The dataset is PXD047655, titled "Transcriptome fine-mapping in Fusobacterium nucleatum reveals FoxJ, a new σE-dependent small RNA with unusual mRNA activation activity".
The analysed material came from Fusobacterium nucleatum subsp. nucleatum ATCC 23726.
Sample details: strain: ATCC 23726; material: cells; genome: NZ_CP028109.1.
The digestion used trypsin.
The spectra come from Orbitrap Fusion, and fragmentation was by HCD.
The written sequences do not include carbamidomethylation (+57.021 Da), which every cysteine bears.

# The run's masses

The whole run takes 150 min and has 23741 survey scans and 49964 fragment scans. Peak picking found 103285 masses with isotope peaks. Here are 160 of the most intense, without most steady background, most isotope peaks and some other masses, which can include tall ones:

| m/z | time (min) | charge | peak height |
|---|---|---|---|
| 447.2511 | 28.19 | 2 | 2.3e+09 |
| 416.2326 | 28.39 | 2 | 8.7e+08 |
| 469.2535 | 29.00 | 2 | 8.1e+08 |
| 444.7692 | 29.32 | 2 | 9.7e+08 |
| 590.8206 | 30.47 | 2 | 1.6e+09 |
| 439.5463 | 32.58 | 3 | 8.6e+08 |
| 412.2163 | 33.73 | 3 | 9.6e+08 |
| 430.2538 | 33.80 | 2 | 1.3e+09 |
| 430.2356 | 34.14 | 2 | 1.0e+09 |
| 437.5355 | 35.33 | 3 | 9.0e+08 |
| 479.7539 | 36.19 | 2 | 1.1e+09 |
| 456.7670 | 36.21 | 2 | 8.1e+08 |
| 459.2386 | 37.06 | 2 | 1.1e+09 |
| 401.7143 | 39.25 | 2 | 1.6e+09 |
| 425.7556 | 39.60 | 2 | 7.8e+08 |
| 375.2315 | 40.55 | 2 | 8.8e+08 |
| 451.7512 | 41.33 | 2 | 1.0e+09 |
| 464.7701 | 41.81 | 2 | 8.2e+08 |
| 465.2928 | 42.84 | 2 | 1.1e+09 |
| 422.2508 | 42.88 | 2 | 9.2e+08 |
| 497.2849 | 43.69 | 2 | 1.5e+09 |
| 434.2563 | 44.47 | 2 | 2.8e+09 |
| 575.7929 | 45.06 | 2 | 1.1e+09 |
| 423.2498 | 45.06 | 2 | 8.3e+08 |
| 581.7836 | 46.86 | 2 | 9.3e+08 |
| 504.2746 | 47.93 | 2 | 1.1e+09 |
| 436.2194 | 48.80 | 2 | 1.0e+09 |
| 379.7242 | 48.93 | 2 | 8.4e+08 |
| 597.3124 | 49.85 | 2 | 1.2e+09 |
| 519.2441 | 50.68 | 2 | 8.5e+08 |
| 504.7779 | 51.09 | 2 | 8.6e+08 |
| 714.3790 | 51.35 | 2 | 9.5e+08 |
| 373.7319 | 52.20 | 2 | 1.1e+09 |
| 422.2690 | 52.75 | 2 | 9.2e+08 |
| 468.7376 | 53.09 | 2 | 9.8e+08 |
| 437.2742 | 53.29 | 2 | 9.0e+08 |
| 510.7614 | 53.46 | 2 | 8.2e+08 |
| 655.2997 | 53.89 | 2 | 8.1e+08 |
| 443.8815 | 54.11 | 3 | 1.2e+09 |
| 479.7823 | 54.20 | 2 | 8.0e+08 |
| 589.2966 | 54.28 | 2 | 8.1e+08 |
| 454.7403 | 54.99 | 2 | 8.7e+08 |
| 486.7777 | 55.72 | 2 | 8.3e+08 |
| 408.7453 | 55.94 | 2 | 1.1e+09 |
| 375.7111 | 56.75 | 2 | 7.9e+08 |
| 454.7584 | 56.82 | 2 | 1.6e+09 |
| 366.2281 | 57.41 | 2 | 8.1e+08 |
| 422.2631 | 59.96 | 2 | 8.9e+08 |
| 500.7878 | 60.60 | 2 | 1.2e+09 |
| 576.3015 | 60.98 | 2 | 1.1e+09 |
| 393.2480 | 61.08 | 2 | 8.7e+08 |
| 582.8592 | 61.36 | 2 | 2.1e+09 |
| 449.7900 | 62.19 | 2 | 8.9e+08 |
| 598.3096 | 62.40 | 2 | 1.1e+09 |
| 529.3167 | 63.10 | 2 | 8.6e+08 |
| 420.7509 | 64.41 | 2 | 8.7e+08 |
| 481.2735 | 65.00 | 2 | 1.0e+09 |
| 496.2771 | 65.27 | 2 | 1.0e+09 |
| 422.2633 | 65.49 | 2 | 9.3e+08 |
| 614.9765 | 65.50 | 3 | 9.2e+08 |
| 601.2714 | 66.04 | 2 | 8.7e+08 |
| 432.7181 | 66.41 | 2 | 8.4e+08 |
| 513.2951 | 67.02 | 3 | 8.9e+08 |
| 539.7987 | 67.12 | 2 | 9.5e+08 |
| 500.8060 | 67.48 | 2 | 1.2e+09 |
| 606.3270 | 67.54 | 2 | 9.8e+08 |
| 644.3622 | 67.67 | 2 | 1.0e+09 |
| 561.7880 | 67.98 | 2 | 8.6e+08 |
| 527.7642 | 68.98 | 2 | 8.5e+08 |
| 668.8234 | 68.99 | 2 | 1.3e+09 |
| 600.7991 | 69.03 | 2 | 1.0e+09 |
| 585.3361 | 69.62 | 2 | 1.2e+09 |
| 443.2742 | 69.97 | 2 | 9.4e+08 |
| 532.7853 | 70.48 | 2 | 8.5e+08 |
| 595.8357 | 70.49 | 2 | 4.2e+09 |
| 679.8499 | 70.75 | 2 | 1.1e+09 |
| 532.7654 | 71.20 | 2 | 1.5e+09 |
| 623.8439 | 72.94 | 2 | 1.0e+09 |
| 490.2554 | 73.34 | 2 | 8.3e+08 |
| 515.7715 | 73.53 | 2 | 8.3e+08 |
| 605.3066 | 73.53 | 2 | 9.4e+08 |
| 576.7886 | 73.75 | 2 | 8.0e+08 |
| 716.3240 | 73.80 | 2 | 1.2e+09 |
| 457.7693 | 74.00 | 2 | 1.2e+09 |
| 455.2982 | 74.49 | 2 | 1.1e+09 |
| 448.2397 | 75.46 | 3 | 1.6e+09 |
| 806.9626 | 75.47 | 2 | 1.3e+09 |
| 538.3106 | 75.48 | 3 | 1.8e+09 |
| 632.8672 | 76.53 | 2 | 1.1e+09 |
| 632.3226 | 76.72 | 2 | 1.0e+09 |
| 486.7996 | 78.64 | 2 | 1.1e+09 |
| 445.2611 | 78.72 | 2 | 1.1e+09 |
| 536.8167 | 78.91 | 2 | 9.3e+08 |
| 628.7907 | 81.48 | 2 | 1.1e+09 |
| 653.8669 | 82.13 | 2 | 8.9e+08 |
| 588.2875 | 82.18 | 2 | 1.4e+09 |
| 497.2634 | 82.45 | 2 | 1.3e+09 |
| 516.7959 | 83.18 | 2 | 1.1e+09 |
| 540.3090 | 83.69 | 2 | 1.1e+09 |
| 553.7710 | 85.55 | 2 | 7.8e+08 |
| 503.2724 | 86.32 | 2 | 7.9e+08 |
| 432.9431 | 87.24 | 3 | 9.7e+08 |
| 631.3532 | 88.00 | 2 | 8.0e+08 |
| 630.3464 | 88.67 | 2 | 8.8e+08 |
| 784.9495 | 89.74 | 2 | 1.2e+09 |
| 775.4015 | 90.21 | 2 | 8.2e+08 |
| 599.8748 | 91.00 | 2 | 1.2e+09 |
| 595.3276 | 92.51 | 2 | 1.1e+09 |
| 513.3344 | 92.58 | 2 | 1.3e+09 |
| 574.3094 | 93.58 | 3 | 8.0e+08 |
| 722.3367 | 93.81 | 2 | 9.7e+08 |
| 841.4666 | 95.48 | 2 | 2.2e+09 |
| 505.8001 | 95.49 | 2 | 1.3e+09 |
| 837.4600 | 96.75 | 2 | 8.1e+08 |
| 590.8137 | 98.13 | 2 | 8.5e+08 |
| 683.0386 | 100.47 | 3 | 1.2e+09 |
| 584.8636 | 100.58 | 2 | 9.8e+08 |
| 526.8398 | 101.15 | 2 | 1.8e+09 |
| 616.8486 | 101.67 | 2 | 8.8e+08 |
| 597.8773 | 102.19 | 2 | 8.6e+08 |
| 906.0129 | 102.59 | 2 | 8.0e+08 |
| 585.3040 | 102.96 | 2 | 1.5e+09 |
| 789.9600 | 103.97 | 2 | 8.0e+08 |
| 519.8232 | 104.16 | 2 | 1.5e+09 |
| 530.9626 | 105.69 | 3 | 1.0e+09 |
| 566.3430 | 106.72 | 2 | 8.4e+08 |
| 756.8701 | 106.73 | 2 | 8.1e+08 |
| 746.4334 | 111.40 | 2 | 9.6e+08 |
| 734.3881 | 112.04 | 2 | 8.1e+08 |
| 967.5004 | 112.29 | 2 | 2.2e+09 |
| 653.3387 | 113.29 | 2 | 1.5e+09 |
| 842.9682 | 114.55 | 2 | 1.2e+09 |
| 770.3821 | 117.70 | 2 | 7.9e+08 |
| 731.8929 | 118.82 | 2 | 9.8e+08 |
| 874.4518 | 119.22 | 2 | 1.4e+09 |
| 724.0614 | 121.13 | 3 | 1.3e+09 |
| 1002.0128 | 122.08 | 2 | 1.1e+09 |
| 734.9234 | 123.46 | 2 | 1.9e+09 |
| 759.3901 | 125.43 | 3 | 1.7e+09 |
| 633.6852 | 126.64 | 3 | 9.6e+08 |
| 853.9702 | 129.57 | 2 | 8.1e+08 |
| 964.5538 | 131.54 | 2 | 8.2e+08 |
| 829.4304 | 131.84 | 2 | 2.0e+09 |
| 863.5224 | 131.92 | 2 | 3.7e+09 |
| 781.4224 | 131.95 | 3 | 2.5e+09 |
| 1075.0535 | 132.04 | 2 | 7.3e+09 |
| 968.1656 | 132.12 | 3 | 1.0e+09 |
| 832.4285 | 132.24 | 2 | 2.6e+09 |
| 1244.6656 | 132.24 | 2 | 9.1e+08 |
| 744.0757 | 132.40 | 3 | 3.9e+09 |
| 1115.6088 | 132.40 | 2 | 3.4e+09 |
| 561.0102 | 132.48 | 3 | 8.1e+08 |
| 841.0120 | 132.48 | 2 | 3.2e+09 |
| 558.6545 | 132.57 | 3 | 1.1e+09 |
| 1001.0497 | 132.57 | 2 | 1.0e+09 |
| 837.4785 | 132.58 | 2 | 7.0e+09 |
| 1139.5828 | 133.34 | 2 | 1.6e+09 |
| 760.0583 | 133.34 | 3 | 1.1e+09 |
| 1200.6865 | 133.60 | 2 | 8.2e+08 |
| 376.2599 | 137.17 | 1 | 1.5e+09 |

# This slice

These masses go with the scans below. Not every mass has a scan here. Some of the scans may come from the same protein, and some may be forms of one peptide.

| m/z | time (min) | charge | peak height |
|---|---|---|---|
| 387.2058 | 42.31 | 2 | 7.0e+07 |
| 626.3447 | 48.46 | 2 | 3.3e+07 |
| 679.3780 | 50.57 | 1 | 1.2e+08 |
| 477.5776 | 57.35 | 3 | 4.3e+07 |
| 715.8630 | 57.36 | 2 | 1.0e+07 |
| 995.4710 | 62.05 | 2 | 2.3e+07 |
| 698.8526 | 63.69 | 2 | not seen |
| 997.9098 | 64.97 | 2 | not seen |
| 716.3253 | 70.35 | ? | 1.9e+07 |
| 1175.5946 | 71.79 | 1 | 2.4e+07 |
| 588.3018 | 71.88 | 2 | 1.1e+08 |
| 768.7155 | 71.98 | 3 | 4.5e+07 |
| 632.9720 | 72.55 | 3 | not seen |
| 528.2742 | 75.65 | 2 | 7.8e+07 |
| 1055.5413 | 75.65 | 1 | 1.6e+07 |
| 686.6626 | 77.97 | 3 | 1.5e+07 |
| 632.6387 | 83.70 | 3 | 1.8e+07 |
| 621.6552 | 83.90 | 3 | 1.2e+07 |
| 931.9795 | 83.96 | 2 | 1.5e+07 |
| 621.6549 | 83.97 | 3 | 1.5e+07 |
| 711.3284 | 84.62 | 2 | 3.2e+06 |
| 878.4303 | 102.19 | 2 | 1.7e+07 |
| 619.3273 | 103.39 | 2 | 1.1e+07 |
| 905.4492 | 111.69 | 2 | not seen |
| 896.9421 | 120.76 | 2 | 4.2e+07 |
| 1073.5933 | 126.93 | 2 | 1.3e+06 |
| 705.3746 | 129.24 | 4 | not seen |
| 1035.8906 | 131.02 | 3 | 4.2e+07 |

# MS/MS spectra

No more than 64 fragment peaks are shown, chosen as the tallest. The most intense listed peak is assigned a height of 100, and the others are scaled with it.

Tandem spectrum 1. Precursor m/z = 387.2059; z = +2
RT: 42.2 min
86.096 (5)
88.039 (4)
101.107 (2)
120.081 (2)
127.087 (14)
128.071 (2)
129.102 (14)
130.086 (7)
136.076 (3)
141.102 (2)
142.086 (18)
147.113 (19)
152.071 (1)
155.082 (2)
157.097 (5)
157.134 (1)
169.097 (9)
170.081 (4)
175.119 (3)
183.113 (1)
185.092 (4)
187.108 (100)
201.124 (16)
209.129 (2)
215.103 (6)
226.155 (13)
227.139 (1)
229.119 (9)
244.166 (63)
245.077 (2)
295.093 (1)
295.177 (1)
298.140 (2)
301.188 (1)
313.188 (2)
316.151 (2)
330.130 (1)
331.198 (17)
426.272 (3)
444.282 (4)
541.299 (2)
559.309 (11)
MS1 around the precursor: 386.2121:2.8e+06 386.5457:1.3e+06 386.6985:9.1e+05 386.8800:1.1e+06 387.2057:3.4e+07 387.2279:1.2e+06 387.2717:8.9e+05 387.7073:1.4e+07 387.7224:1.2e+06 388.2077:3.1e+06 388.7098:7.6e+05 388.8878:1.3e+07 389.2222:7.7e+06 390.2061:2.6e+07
Fragment ions:
- L/I immonium, 86.096
- a1, 88.039
- K immonium, 101.107
- y1-H2O, 129.102
- y1-NH3, 130.086
- y1, 147.113
- internal SP-CO, 157.097
- internal LS-H2O, 183.113
- internal SP, 185.092
- a2, 187.108
- internal LS, 201.124
- b2, 215.103
- y2-H2O, 226.155
- y2-NH3, 227.139
- internal DL, 229.119
- y2, 244.166
- internal DLS-H2O, 298.140
- y3-H2O, 313.188
- internal DLS, 316.151
- b3, 330.130
- y3, 331.198
- y4-H2O, 426.272
- y4, 444.282
- y5-H2O, 541.299
- y5, 559.309
Call: DVDLSPK
Estimated confidence: confident

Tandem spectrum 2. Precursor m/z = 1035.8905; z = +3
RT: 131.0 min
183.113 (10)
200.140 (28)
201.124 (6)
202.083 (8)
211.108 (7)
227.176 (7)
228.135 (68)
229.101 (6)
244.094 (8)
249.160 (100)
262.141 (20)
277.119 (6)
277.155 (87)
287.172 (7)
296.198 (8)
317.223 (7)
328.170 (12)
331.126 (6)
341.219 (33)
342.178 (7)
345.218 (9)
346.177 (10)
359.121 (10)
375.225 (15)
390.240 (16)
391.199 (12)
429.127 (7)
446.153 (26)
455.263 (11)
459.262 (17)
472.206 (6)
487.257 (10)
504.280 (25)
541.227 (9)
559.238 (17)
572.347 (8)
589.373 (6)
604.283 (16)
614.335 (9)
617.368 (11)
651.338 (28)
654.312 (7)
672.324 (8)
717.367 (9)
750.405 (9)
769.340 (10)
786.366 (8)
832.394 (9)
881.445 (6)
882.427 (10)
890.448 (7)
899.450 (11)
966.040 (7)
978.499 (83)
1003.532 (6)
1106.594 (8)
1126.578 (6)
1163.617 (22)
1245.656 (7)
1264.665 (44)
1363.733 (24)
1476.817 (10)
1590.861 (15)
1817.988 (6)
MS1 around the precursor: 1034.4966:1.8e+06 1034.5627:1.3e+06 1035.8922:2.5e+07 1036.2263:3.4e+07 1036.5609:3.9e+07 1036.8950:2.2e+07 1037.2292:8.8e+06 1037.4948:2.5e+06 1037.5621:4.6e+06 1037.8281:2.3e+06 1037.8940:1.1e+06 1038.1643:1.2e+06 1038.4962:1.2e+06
Fragment ions:
- internal IS-H2O, 183.113
- internal LN-CO, 200.140
- internal IS, 201.124
- internal SN, 202.083
- internal LL, 227.176
- internal LN, 228.135
- internal PM, 229.101
- internal NE, 244.094
- a2, 249.160
- y2, 262.141
- internal FE, 277.119
- b2, 277.155
- internal TGK, 287.172
- internal PMV, 328.170
- internal SNE, 331.126
- internal LLN, 341.219
- internal NLN, 342.178
- internal NED, 359.121
- y3, 375.225
- b3, 390.240
- internal SNED, 446.153
- internal LNLN, 455.263
- internal NEDI, 472.206
- b4-NH3, 487.257
- b4, 504.280
- a5, 589.373
- internal PMVFE, 604.283
- b5, 617.368
- y5, 651.338
- internal PMVFEI, 717.367
- y6, 750.405
- y7, 881.445
- y17++, 966.040
- y8, 978.499
- y9, 1106.594
- y10, 1163.617
- y11, 1264.665
- y12, 1363.733
- y13, 1476.817
- y14, 1590.861
- y16, 1817.988
Call: YLLNISNEDILNLNLVTGKPMVFEIDK
Estimated confidence: confident

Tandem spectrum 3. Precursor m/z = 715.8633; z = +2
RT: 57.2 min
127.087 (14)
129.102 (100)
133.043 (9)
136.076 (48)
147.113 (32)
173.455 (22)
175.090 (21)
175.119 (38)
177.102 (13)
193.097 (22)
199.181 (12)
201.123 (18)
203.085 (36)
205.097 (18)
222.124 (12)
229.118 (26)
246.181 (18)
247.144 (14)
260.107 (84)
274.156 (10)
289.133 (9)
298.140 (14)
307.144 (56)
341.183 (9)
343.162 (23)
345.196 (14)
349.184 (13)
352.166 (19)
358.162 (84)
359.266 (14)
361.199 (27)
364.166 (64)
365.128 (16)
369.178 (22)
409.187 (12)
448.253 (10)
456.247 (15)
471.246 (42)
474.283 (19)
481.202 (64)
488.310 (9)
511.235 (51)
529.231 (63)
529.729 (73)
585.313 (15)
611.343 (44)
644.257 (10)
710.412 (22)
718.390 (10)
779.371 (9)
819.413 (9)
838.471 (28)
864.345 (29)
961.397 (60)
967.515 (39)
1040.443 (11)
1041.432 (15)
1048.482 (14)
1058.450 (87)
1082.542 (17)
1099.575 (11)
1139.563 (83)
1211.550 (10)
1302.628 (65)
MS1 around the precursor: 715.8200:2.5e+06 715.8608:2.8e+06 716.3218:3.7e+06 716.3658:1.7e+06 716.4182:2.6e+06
Fragment ions:
- Y immonium, 136.076
- y1, 175.119
- b2-H2O, 274.156
- b3, 349.184
- y2, 361.199
- y3, 474.283
- y4, 611.343
- y5, 710.412
- y6, 838.471
- y7, 967.515
- y8, 1082.542
- y9, 1139.563
- y10, 1302.628
Call: KYGDEQVHIWR
Estimated confidence: confident
Another precursor seems to contribute: GYYDNSFHVSSR, charge 2, m/z 716.32; its peaks: y4 448.253, y5 585.313, y7 819.413, y9 1048.482, y10 1211.550

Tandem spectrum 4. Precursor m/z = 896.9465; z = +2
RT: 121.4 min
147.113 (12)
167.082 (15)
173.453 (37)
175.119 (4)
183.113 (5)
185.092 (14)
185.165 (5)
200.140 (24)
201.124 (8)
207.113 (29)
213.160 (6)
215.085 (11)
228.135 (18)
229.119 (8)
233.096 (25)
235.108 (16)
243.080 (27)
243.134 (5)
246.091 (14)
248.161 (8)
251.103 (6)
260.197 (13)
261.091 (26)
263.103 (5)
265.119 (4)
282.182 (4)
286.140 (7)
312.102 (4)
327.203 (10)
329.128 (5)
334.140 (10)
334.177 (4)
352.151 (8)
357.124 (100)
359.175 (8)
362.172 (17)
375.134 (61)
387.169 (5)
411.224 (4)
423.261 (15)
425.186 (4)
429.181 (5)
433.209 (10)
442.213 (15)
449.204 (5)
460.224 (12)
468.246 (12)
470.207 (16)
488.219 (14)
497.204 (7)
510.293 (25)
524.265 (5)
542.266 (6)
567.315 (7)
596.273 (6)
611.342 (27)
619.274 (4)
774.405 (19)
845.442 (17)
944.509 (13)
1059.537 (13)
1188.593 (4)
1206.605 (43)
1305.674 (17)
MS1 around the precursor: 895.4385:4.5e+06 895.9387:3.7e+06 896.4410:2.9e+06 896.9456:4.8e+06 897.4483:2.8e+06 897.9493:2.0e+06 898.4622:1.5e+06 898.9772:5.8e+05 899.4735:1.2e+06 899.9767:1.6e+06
Fragment ions:
- y1, 147.113
- internal LV-CO, 185.165
- internal NL-CO, 200.140
- internal AY-CO, 207.113
- internal LV, 213.160
- internal NL, 228.135
- a2, 233.096
- internal AY, 235.108
- b2-H2O, 243.080
- internal MN, 246.091
- internal SY, 251.103
- y2, 260.197
- b2, 261.091
- internal FD, 263.103
- internal YT, 265.119
- internal DVA, 286.140
- internal NLV, 327.203
- internal YTS-H2O, 334.140
- internal VAY, 334.177
- internal YTS, 352.151
- b3-H2O, 357.124
- internal MNL, 359.175
- internal VFD, 362.172
- b3, 375.134
- y3, 423.261
- internal FDVA, 433.209
- internal DVAY, 449.204
- a4, 460.224
- b4-H2O, 470.207
- b4, 488.219
- y4, 510.293
- y5, 611.342
- y6, 774.405
- y7, 845.442
- y8, 944.509
- y9, 1059.537
- y10-H2O, 1188.593
- y10, 1206.605
- y11, 1305.674
Call: EMNLVFDVAYTSYLK
Estimated confidence: confident

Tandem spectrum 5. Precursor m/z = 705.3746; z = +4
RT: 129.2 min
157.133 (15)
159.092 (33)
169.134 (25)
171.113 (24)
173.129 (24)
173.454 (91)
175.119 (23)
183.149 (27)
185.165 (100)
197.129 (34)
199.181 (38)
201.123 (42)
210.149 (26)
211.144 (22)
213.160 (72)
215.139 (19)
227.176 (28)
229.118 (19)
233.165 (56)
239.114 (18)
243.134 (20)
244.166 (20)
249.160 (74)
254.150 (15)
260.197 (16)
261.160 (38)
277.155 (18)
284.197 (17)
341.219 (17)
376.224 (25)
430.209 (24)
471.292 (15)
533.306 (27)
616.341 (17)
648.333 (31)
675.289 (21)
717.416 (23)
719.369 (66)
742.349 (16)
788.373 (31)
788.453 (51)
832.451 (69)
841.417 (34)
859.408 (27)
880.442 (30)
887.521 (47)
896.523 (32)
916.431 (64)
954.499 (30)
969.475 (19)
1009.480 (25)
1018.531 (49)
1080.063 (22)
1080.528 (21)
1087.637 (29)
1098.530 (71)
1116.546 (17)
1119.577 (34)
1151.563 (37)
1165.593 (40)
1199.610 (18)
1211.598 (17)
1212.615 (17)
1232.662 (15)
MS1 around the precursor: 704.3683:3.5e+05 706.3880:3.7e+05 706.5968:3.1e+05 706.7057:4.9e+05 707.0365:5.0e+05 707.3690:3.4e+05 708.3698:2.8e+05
Fragment ions:
- W immonium, 159.092
- a2, 185.165
- b2, 213.160
- b3, 376.224
- b4-H2O, 471.292
- y4, 533.306
- y5, 648.333
- y6, 719.369
- y7, 832.451
- y8, 1018.531
- y9, 1119.577
- y20++, 1165.593
- y10, 1232.662
Call: IVYLGDGITHFQLELTWLADRTEK
Estimated confidence: probable

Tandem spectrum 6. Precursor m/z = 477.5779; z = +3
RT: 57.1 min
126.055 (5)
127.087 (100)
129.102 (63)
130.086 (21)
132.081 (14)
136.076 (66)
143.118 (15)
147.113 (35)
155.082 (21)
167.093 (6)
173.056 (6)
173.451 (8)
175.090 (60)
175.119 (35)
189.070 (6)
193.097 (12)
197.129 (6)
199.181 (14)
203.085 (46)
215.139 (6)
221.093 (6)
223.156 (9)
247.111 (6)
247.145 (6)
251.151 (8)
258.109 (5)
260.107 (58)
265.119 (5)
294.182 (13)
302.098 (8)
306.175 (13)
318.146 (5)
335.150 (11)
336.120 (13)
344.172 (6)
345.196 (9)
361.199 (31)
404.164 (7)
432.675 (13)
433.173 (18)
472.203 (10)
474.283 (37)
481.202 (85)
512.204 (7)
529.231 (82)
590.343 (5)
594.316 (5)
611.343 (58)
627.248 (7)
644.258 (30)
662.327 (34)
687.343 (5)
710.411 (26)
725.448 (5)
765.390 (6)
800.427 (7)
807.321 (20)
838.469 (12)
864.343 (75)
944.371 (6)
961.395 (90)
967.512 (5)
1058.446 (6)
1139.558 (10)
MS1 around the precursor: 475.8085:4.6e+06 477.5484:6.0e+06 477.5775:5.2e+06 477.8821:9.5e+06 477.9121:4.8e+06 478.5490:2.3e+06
The same neutral mass as scan 3, in a different charge state and at about the same time. Shared peaks include scan 3's y1, y2, y3, y4, y5, y6, y7 and y9.
Fragment ions:
- Y immonium, 136.076
- y1, 175.119
- internal GDE, 302.098
- y4++, 306.175
- internal YGD, 336.120
- y2-NH3, 344.172
- y2, 361.199
- internal DEQV, 472.203
- y3, 474.283
- y4-NH3, 594.316
- y4, 611.343
- y5, 710.411
- y6, 838.469
- y7, 967.512
- y9, 1139.558
Call: KYGDEQVHIWR
Estimated confidence: confident

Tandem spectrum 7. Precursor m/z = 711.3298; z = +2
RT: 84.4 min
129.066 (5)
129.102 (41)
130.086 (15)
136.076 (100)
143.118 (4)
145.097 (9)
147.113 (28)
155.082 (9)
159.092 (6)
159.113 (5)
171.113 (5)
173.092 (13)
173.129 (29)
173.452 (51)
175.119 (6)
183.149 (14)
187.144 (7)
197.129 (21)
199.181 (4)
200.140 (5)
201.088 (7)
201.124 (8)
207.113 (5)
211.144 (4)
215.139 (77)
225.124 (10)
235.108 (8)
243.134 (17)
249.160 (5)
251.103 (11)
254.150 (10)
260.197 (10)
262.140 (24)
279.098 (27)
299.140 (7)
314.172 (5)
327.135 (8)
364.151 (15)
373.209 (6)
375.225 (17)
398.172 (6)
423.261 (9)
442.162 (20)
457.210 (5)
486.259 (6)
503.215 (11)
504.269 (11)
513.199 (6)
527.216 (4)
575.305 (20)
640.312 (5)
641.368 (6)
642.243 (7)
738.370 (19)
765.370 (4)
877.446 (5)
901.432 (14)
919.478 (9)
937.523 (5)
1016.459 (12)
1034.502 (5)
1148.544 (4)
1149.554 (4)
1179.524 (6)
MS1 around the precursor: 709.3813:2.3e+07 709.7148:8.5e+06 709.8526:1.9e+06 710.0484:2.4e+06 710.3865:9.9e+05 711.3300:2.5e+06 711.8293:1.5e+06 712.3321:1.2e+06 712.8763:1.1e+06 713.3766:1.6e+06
Fragment ions:
- y1-H2O, 129.102
- y1-NH3, 130.086
- Y immonium, 136.076
- y1, 147.113
- internal AE-CO, 173.092
- internal AE, 201.088
- internal YA-CO, 207.113
- a2, 215.139
- b2-H2O, 225.124
- internal YA, 235.108
- b2, 243.134
- internal YD-CO, 251.103
- y2, 262.140
- internal YD, 279.098
- internal YY-CO, 299.140
- internal AEI, 314.172
- internal YY, 327.135
- internal YAE, 364.151
- y3, 375.225
- internal YYA, 398.172
- internal YDY, 442.162
- y4-H2O, 486.259
- b4-H2O, 503.215
- y4, 504.269
- internal DYYA, 513.199
- internal YYAE, 527.216
- y5, 575.305
- y6, 738.370
- y7, 901.432
- y8, 1016.459
- y9, 1179.524
Call: ELYDYYAEIDK
Estimated confidence: confident

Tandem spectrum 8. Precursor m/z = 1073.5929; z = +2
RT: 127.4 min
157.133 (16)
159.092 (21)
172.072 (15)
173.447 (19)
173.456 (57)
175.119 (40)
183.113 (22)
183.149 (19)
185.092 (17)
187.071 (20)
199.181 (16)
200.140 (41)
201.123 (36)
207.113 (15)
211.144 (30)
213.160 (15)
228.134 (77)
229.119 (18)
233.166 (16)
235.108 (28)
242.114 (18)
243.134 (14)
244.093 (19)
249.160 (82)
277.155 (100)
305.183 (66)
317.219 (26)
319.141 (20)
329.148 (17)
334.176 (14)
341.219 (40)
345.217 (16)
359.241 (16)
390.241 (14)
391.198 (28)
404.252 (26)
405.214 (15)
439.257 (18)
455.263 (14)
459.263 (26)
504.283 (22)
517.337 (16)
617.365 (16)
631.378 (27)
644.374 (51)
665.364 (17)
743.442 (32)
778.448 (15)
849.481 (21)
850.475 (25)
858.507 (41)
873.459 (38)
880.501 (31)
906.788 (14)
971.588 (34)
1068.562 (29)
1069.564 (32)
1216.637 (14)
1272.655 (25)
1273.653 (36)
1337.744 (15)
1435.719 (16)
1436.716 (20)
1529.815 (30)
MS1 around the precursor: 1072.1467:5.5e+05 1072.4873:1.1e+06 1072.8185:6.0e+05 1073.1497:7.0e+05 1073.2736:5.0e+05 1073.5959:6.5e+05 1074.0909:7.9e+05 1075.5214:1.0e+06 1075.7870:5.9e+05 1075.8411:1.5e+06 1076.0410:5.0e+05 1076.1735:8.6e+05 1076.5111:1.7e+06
Against scan 2, the neutral mass is about 959.48 Da lighter. The peaks in common include scan 2's b2, b3, b4 and b5. Shifted by that mass: that scan's y11 to 305.183 (y3 here), y12 to 404.252 (y4 here), y13 to 517.337 (y5 here), y14 to 631.378 (y6 here), y16 to 858.507 (y8 here).
Fragment ions:
- a2, 249.160
- b2, 277.155
- y3, 305.183
- internal LLN, 341.219
- b3, 390.241
- y4, 404.252
- internal LNLN, 455.263
- b4, 504.283
- y5, 517.337
- b5, 617.365
- y6, 631.378
- y8, 858.507
- y9, 971.588
- y14, 1529.815
Call: YLLNISNEDILNLNLVTGK
Estimated confidence: confident

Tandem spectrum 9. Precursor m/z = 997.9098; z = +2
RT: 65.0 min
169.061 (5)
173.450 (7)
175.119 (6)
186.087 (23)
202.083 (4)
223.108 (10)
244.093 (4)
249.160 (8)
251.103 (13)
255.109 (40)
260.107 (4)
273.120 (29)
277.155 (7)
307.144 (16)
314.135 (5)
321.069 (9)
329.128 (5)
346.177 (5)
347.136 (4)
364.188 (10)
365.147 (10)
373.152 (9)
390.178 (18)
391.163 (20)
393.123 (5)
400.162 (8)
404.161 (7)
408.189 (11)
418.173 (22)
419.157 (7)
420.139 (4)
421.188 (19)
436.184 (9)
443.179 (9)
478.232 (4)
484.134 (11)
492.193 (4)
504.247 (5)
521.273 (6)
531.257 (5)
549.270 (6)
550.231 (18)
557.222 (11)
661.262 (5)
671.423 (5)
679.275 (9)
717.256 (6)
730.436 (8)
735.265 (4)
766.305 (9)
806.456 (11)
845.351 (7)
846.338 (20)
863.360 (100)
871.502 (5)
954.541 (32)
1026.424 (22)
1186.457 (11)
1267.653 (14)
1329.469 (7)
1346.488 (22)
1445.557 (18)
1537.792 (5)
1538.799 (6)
Fragment ions: none
Call: none found
Seems to contain ions of: ANSYIVCCYPSEENCK, charge 2, m/z 997.41; its peaks: b2 186.087, b3 273.120, y2 307.144, y3 421.188, b4 436.184, b5 549.270, y4 550.231, y5 679.275, y6 766.305, y7 863.360, y8 1026.424, y9 1186.457, y10 1346.488, y11 1445.557

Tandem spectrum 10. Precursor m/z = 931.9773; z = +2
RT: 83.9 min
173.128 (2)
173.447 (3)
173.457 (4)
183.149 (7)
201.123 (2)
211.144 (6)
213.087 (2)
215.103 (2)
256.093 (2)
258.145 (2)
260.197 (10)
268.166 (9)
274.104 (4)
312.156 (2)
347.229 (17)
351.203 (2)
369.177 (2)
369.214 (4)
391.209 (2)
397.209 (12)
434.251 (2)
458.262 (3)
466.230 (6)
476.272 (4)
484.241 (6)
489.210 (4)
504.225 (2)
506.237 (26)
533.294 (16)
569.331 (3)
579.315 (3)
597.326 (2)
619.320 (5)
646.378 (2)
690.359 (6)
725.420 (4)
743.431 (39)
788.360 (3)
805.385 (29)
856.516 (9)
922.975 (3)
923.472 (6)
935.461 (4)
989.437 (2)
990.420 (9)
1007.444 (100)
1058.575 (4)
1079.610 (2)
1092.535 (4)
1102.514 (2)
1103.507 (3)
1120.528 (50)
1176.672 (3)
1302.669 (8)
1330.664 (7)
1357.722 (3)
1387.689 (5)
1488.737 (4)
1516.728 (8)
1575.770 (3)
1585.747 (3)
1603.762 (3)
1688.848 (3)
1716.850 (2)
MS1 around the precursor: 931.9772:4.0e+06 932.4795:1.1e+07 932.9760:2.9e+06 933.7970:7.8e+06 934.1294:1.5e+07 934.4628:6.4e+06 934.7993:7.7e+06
Fragment ions:
- internal SL-CO, 173.128
- internal IP-CO, 183.149
- internal SL, 201.123
- internal IP, 211.144
- internal ADS-H2O, 256.093
- y2, 260.197
- internal PLG, 268.166
- internal ADS, 274.104
- y3, 347.229
- b3, 391.209
- internal PLGE, 397.209
- y4-H2O, 458.262
- y4, 476.272
- internal PLGES, 484.241
- b4-NH3, 489.210
- b9++, 504.225
- b4, 506.237
- y5, 533.294
- internal PLGESL, 597.326
- b5, 619.320
- y6, 646.378
- b6, 690.359
- y7-H2O, 725.420
- y7, 743.431
- b7-NH3, 788.360
- b7, 805.385
- y8, 856.516
- parent-H2O++, 922.975
- parent-NH3++, 923.472
- b9-H2O, 989.437
- b9-NH3, 990.420
- b9, 1007.444
- y10, 1058.575
- a10, 1092.535
- b10-H2O, 1102.514
- b10-NH3, 1103.507
- b10, 1120.528
- a12, 1302.669
- b12, 1330.664
- y13, 1357.722
- b13, 1387.689
- a14, 1488.737
- b14, 1516.728
- a15, 1575.770
- b15-H2O, 1585.747
- b15, 1603.762
- y16-H2O, 1688.848
- b16, 1716.850
Call: RYADLADSDIPLGESLK
Estimated confidence: confident

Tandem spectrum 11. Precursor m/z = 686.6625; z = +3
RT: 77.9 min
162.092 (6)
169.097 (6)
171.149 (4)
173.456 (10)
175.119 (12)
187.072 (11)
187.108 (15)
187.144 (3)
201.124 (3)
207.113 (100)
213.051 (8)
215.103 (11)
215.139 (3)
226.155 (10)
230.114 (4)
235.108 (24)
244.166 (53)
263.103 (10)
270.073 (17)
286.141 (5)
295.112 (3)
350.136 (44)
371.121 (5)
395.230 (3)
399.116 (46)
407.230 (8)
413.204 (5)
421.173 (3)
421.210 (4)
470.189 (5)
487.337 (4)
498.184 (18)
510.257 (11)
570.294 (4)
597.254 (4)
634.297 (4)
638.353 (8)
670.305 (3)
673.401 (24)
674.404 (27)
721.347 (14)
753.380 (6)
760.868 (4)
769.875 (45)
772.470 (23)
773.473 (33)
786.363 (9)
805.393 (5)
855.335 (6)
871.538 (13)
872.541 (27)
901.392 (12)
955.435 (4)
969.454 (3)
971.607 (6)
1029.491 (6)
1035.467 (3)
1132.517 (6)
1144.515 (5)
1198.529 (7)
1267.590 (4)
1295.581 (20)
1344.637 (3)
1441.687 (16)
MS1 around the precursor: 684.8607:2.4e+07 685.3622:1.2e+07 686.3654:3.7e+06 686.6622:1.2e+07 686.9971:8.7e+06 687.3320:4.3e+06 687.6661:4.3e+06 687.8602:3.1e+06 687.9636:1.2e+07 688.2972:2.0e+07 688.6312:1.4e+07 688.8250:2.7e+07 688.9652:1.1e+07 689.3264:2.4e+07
Fragment ions:
- internal AP, 169.097
- internal DV-CO, 187.108
- internal SI, 201.124
- a2, 207.113
- internal DV, 215.103
- y2-H2O, 226.155
- b2, 235.108
- y2, 244.166
- internal FD, 263.103
- internal DVA, 286.141
- b3, 350.136
- internal PPSI, 395.230
- y3, 407.230
- internal PSID, 413.204
- internal PPSID, 510.257
- y4, 570.294
- internal PPSIDK, 638.353
- y12++, 721.347
- y13-H2O++, 760.868
- y13++, 769.875
- y6, 786.363
- y14++, 805.393
- y7, 901.392
- b10, 1029.491
- y9, 1144.515
- y11, 1344.637
- y12, 1441.687
Call: SFDVAPPSIDKN(deam)SEYYPK
Estimated confidence: confident

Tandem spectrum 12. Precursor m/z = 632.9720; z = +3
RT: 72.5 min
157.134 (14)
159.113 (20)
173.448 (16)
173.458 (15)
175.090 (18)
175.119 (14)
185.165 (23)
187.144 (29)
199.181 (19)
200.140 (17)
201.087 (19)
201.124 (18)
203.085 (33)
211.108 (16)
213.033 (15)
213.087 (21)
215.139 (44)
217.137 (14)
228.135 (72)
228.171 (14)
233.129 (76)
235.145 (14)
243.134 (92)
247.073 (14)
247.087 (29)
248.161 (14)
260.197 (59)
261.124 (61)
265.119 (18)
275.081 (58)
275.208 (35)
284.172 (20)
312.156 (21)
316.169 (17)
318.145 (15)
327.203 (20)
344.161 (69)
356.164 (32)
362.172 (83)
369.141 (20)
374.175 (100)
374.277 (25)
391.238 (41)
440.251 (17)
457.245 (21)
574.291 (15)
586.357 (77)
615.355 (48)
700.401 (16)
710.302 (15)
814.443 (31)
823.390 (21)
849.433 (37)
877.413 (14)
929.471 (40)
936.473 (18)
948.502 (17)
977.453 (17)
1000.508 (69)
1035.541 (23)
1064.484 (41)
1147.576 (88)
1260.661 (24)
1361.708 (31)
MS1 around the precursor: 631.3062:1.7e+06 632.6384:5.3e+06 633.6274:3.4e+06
Fragment ions: none
Call: unidentified
Seems to contain ions of: NCPYTIFADNNPDVKK, charge 3, m/z 632.64; its peaks: b2 275.081, y2 275.208, y3 374.277, y5 586.357, y6 700.401, y7 814.443, y8 929.471, y9 1000.508, y10 1147.576, y11 1260.661, y12 1361.708

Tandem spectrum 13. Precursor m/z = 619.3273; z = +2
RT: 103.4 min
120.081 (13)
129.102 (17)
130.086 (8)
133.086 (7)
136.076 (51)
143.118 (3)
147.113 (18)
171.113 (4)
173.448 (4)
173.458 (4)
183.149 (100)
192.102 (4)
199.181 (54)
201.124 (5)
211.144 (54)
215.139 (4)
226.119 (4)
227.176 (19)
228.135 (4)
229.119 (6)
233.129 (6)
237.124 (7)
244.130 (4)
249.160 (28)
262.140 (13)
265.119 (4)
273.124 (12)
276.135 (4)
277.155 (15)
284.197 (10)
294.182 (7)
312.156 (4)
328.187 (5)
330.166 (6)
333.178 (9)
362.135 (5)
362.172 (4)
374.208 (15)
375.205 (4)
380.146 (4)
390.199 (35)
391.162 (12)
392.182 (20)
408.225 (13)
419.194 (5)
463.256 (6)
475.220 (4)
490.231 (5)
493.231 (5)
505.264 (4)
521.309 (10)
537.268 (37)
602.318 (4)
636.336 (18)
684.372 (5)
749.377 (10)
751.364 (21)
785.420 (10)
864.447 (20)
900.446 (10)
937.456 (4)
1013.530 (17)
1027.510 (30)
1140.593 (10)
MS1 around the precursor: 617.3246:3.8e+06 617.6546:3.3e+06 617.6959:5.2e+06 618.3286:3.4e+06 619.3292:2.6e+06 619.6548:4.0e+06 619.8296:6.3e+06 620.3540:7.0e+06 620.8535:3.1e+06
Fragment ions:
- F immonium, 120.081
- y1-H2O, 129.102
- y1-NH3, 130.086
- Y immonium, 136.076
- y1, 147.113
- a2, 183.149
- internal LD-CO, 201.124
- b2, 211.144
- internal LD, 229.119
- y2-H2O, 244.130
- internal LY-CO, 249.160
- y2, 262.140
- internal FGA, 276.135
- internal LY, 277.155
- internal LDV, 328.187
- y3, 333.178
- internal DVF, 362.172
- b3, 374.208
- internal VFGA, 375.205
- y4, 390.199
- internal FGAD, 391.162
- internal YLD, 392.182
- internal DVFG, 419.194
- internal LYLD, 505.264
- y5, 537.268
- b5, 602.318
- y6, 636.336
- y7, 751.364
- y8, 864.447
- y9, 1027.510
- y10, 1140.593
Call: PLYLDVFGADK
Estimated confidence: confident

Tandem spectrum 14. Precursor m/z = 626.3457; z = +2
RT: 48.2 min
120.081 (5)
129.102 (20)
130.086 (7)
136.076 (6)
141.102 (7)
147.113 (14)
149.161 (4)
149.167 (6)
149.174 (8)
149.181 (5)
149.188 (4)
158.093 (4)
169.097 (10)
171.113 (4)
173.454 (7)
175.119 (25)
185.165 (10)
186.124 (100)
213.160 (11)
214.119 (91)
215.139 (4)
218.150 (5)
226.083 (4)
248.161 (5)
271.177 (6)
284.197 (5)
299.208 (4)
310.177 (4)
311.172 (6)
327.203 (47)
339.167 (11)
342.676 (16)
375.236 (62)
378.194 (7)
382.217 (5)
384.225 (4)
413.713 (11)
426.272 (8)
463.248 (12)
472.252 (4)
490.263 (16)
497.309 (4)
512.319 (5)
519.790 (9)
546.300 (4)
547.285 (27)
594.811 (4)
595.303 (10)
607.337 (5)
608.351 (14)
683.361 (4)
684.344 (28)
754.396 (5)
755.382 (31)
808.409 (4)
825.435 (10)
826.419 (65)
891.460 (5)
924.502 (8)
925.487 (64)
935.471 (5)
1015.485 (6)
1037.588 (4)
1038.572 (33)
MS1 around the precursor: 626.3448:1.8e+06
Fragment ions:
- y1-NH3, 158.093
- internal VA, 171.113
- y1, 175.119
- internal VI-CO, 185.165
- a2, 186.124
- internal VI, 213.160
- b2, 214.119
- y2-NH3, 271.177
- internal IVA, 284.197
- a3, 299.208
- b3-NH3, 310.177
- b3, 327.203
- y6++, 342.676
- y3, 375.236
- y7++, 378.194
- y8++, 413.713
- b4, 426.272
- y9++, 463.248
- y4-H2O, 472.252
- y4, 490.263
- b5, 497.309
- y10++, 519.790
- y5, 547.285
- y6, 684.344
- y7, 755.382
- y8-H2O, 808.409
- y8, 826.419
- y9, 925.487
- y10, 1038.572
Call: NVIVAAHGN(deam)SLR
Estimated confidence: confident

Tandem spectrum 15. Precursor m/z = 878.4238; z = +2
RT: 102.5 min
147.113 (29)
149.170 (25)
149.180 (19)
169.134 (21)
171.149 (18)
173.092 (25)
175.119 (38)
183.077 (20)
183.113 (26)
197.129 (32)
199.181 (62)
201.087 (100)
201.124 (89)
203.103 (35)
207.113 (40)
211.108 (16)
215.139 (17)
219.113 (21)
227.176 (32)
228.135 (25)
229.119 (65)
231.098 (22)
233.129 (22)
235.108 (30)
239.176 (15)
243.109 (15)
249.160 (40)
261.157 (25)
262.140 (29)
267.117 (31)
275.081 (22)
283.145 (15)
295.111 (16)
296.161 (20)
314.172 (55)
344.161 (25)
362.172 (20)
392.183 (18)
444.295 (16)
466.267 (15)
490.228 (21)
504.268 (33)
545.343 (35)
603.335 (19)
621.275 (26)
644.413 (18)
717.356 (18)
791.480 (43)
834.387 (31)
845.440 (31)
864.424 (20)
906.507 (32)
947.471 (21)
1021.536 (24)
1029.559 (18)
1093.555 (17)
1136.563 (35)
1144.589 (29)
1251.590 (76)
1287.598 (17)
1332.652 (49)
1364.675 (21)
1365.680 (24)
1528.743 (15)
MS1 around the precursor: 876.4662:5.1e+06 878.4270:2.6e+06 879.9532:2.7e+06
Fragment ions:
- y1, 175.119
- a2, 201.124
- b2-H2O, 211.108
- b2, 229.119
- internal DFV, 362.172
- b3, 392.183
- y4, 444.295
- y5, 545.343
- y6, 644.413
- y7, 791.480
- y8, 906.507
- y9, 1021.536
- y10, 1136.563
- y11, 1251.590
- y12, 1364.675
- y12 isotope, 1365.680
Call: EVYLDDDDFVTGIVR
Estimated confidence: confident

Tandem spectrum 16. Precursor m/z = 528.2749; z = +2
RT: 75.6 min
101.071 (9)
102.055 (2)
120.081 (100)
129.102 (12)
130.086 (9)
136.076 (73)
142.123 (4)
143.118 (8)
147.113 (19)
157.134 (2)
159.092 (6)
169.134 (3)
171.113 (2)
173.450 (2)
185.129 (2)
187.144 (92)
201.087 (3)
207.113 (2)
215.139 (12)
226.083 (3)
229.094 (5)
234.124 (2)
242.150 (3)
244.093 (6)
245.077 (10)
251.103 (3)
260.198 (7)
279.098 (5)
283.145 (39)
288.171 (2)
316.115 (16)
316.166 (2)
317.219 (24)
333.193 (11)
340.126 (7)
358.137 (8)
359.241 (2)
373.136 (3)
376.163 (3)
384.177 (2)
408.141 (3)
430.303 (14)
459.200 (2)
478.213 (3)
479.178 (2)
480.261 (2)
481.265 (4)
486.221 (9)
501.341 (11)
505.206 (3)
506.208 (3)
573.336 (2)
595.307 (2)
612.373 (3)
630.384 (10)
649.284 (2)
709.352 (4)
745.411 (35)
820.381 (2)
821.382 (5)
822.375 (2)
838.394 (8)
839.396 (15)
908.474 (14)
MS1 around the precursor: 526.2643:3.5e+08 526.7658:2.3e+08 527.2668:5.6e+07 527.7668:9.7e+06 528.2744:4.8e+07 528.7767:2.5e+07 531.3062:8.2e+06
Fragment ions:
- E immonium, 102.055
- F immonium, 120.081
- y1-H2O, 129.102
- y1-NH3, 130.086
- Y immonium, 136.076
- internal LG-CO, 143.118
- y1, 147.113
- internal AL-CO, 157.134
- internal LG, 171.113
- internal AL, 185.129
- internal EA, 201.087
- internal ALG, 242.150
- internal DE, 245.077
- internal YD-CO, 251.103
- y2, 260.198
- internal YD, 279.098
- a2, 283.145
- internal DEA, 316.115
- y3, 317.219
- internal YDE, 408.141
- y4, 430.303
- internal YDEA, 479.178
- y5, 501.341
- y6-H2O, 612.373
- y6, 630.384
- y7, 745.411
- y8, 908.474
Call: FYDEALGLK
Estimated confidence: confident

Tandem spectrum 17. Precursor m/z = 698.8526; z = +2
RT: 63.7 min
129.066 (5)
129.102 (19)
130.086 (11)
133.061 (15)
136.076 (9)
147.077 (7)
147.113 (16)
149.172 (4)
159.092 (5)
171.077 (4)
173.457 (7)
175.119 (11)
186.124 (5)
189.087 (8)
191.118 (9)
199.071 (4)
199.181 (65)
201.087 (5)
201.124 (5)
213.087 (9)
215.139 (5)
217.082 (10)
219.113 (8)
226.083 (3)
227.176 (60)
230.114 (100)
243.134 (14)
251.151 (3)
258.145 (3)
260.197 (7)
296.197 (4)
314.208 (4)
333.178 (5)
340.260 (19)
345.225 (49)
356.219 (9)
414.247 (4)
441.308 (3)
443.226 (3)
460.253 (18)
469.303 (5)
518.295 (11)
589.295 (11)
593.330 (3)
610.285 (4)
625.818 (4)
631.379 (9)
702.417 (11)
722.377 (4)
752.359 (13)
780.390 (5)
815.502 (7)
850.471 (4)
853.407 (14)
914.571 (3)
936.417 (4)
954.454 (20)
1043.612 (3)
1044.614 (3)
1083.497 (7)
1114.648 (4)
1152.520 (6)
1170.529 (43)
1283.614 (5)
Fragment ions:
- Y immonium, 136.076
- y1, 175.119
- internal SE-CO, 189.087
- internal SE-H2O, 199.071
- a2, 199.181
- internal LS, 201.124
- internal SE, 217.082
- b2, 227.176
- b3-H2O, 296.197
- b3, 314.208
- y3, 345.225
- y4-NH3, 443.226
- y4, 460.253
- y5, 589.295
- y6, 752.359
- y7, 853.407
- y8, 954.454
- y9, 1083.497
- y10-H2O, 1152.520
- y10, 1170.529
- y11, 1283.614
Call: ILSETTYEN(deam)GLR
Estimated confidence: confident

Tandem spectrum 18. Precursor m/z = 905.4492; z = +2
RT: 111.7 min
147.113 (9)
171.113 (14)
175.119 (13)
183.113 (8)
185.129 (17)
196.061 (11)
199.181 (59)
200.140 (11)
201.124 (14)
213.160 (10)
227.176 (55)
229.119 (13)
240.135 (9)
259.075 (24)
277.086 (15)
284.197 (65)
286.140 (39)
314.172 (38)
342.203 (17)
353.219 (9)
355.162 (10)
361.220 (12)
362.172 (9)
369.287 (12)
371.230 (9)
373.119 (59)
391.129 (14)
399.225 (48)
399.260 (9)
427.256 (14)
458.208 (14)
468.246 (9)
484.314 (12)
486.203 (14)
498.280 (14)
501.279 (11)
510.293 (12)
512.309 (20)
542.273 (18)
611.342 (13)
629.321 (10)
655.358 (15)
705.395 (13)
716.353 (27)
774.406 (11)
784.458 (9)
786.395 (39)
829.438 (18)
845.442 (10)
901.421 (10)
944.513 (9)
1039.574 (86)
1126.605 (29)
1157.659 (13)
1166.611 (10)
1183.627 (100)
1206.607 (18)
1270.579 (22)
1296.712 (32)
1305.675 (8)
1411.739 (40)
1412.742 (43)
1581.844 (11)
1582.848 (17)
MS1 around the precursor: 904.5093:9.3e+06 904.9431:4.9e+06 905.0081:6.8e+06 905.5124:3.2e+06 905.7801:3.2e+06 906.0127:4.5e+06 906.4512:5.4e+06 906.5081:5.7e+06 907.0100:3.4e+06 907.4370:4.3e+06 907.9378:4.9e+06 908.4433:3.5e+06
Fragment ions:
- y1, 147.113
- b2-H2O, 259.075
- b2, 277.086
- b3-H2O, 373.119
- b3, 391.129
- b4-H2O, 486.203
- y4, 510.293
- y5, 611.342
- y6, 774.406
- y7, 845.442
- y8, 944.513
- y10, 1206.607
- y11, 1305.675
Call: EM(ox)NLVFDVAYTSYLK isolated at M+1
Estimated confidence: confident

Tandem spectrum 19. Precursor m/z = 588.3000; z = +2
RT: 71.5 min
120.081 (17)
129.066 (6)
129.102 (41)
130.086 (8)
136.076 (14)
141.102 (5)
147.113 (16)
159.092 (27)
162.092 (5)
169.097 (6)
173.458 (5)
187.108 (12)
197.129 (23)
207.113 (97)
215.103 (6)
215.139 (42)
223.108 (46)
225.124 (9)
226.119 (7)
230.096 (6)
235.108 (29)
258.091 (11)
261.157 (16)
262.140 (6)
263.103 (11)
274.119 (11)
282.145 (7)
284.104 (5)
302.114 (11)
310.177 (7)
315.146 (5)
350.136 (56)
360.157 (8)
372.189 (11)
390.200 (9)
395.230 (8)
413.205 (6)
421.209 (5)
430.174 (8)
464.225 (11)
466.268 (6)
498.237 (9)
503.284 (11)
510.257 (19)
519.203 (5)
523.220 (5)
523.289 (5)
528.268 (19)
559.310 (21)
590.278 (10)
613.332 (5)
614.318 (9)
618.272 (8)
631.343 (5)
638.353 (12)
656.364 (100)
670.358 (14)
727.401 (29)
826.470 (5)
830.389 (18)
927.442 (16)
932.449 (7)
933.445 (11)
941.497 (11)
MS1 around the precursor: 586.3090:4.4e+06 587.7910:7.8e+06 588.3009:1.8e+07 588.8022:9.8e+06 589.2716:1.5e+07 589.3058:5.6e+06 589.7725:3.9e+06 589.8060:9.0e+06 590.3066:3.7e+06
Compared with scan 11, the neutral mass is about 882.38 Da lighter. Shared peaks include scan 11's b2 and b3. Moved by the same mass: scan 11's y9 to 262.140 (y2 here), y12 to 559.310 (y5 here).
Fragment ions:
- F immonium, 120.081
- y1-H2O, 129.102
- y1-NH3, 130.086
- internal AP-CO, 141.102
- y1, 147.113
- internal AP, 169.097
- internal DV-CO, 187.108
- a2, 207.113
- internal DV, 215.103
- b2, 235.108
- y2, 262.140
- internal FD, 263.103
- internal PPS, 282.145
- b3, 350.136
- internal PPSI, 395.230
- internal PSID, 413.205
- internal PPSID, 510.257
- y5, 559.310
- y6-H2O, 638.353
- y6, 656.364
- y7, 727.401
- y8, 826.470
- y9, 941.497
Call: SFDVAPPSIDK
Estimated confidence: confident
Another precursor seems to contribute: SYPCFGGVYK, charge 2, m/z 589.27; its peaks: y2 310.177, y4 466.268, y5 523.289, y6 670.358, y7 830.389, y8 927.442

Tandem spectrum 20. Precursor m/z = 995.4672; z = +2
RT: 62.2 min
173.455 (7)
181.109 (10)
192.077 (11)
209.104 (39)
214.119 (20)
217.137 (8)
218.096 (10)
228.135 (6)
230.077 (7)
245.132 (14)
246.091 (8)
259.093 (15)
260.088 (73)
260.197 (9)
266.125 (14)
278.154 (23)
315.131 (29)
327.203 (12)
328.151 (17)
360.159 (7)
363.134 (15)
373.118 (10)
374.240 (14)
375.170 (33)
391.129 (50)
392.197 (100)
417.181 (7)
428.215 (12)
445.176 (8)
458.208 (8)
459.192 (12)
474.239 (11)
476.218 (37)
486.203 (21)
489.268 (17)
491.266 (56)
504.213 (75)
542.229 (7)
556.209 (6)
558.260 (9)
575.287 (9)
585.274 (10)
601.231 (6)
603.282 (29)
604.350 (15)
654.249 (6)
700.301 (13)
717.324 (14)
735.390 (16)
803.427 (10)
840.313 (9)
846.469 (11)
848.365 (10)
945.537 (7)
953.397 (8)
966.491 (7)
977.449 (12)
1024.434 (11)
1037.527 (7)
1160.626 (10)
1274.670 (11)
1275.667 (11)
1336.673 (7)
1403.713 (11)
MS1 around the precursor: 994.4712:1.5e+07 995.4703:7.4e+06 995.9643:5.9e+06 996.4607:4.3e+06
Fragment ions: none
Call: none found

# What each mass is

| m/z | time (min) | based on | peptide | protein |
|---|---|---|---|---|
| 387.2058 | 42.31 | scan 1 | DVDLSPK | gpmA |
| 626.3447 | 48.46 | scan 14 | NVIVAAHGN(deam)SLR | gpmA |
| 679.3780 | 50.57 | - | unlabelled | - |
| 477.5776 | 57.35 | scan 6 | KYGDEQVHIWR | gpmA |
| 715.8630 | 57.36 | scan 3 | KYGDEQVHIWR | gpmA |
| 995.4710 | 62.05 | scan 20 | unlabelled | - |
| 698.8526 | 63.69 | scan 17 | ILSETTYEN(deam)GLR | MORN repeat protein (D5RAX6) |
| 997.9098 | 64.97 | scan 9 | unlabelled | - |
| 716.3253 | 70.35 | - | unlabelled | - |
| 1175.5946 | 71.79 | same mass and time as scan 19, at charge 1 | SFDVAPPSIDK | gpmA |
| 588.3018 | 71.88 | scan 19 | SFDVAPPSIDK | gpmA |
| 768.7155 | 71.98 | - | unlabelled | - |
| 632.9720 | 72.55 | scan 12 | unlabelled | - |
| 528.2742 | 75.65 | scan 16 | FYDEALGLK | gloA3 |
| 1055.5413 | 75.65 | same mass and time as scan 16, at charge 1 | FYDEALGLK | gloA3 |
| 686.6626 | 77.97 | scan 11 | SFDVAPPSIDKN(deam)SEYYPK | gpmA |
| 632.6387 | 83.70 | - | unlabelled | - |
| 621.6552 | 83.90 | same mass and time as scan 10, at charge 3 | RYADLADSDIPLGESLK | gpmA |
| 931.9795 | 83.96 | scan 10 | RYADLADSDIPLGESLK | gpmA |
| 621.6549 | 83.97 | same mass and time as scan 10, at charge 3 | RYADLADSDIPLGESLK | gpmA |
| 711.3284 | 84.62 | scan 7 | ELYDYYAEIDK | MORN repeat protein (D5RAX6) |
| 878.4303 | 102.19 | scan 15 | EVYLDDDDFVTGIVR | MORN repeat protein (D5RAX6) |
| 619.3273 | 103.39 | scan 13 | PLYLDVFGADK | MORN repeat protein (D5RAX6) |
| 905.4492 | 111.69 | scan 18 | EM(ox)NLVFDVAYTSYLK isolated at M+1 | gpmA |
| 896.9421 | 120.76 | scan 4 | EMNLVFDVAYTSYLK | gpmA |
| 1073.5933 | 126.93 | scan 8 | YLLNISNEDILNLNLVTGK | gpmA |
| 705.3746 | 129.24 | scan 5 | IVYLGDGITHFQLELTWLADRTEK | gloA3 |
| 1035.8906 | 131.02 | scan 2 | YLLNISNEDILNLNLVTGKPMVFEIDK | gpmA |

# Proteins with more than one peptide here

- Scans 1, 2, 3, 4, 6, 8, 10, 11, 14, 18 and 19: 9 peptides of 2,3-bisphosphoglycerate-dependent phosphoglycerate mutase (gpmA, Q8RFG9). These scans cover residues 24-30, 44-58, 103-113, 115-132, 136-152, 175-186 and 191-217 of its 228 residues.
- Scans 5 and 16: 2 peptides of Aldoketomutase (gloA3, D5RBZ1). These scans cover residues 21-29 and 43-66 of its 123 residues.
- Scans 7, 13, 15 and 17: 4 peptides of MORN repeat protein (HMPREF0397_0361, D5RAX6). These scans cover residues 28-38, 61-71, 115-129 and 315-326 of its 355 residues.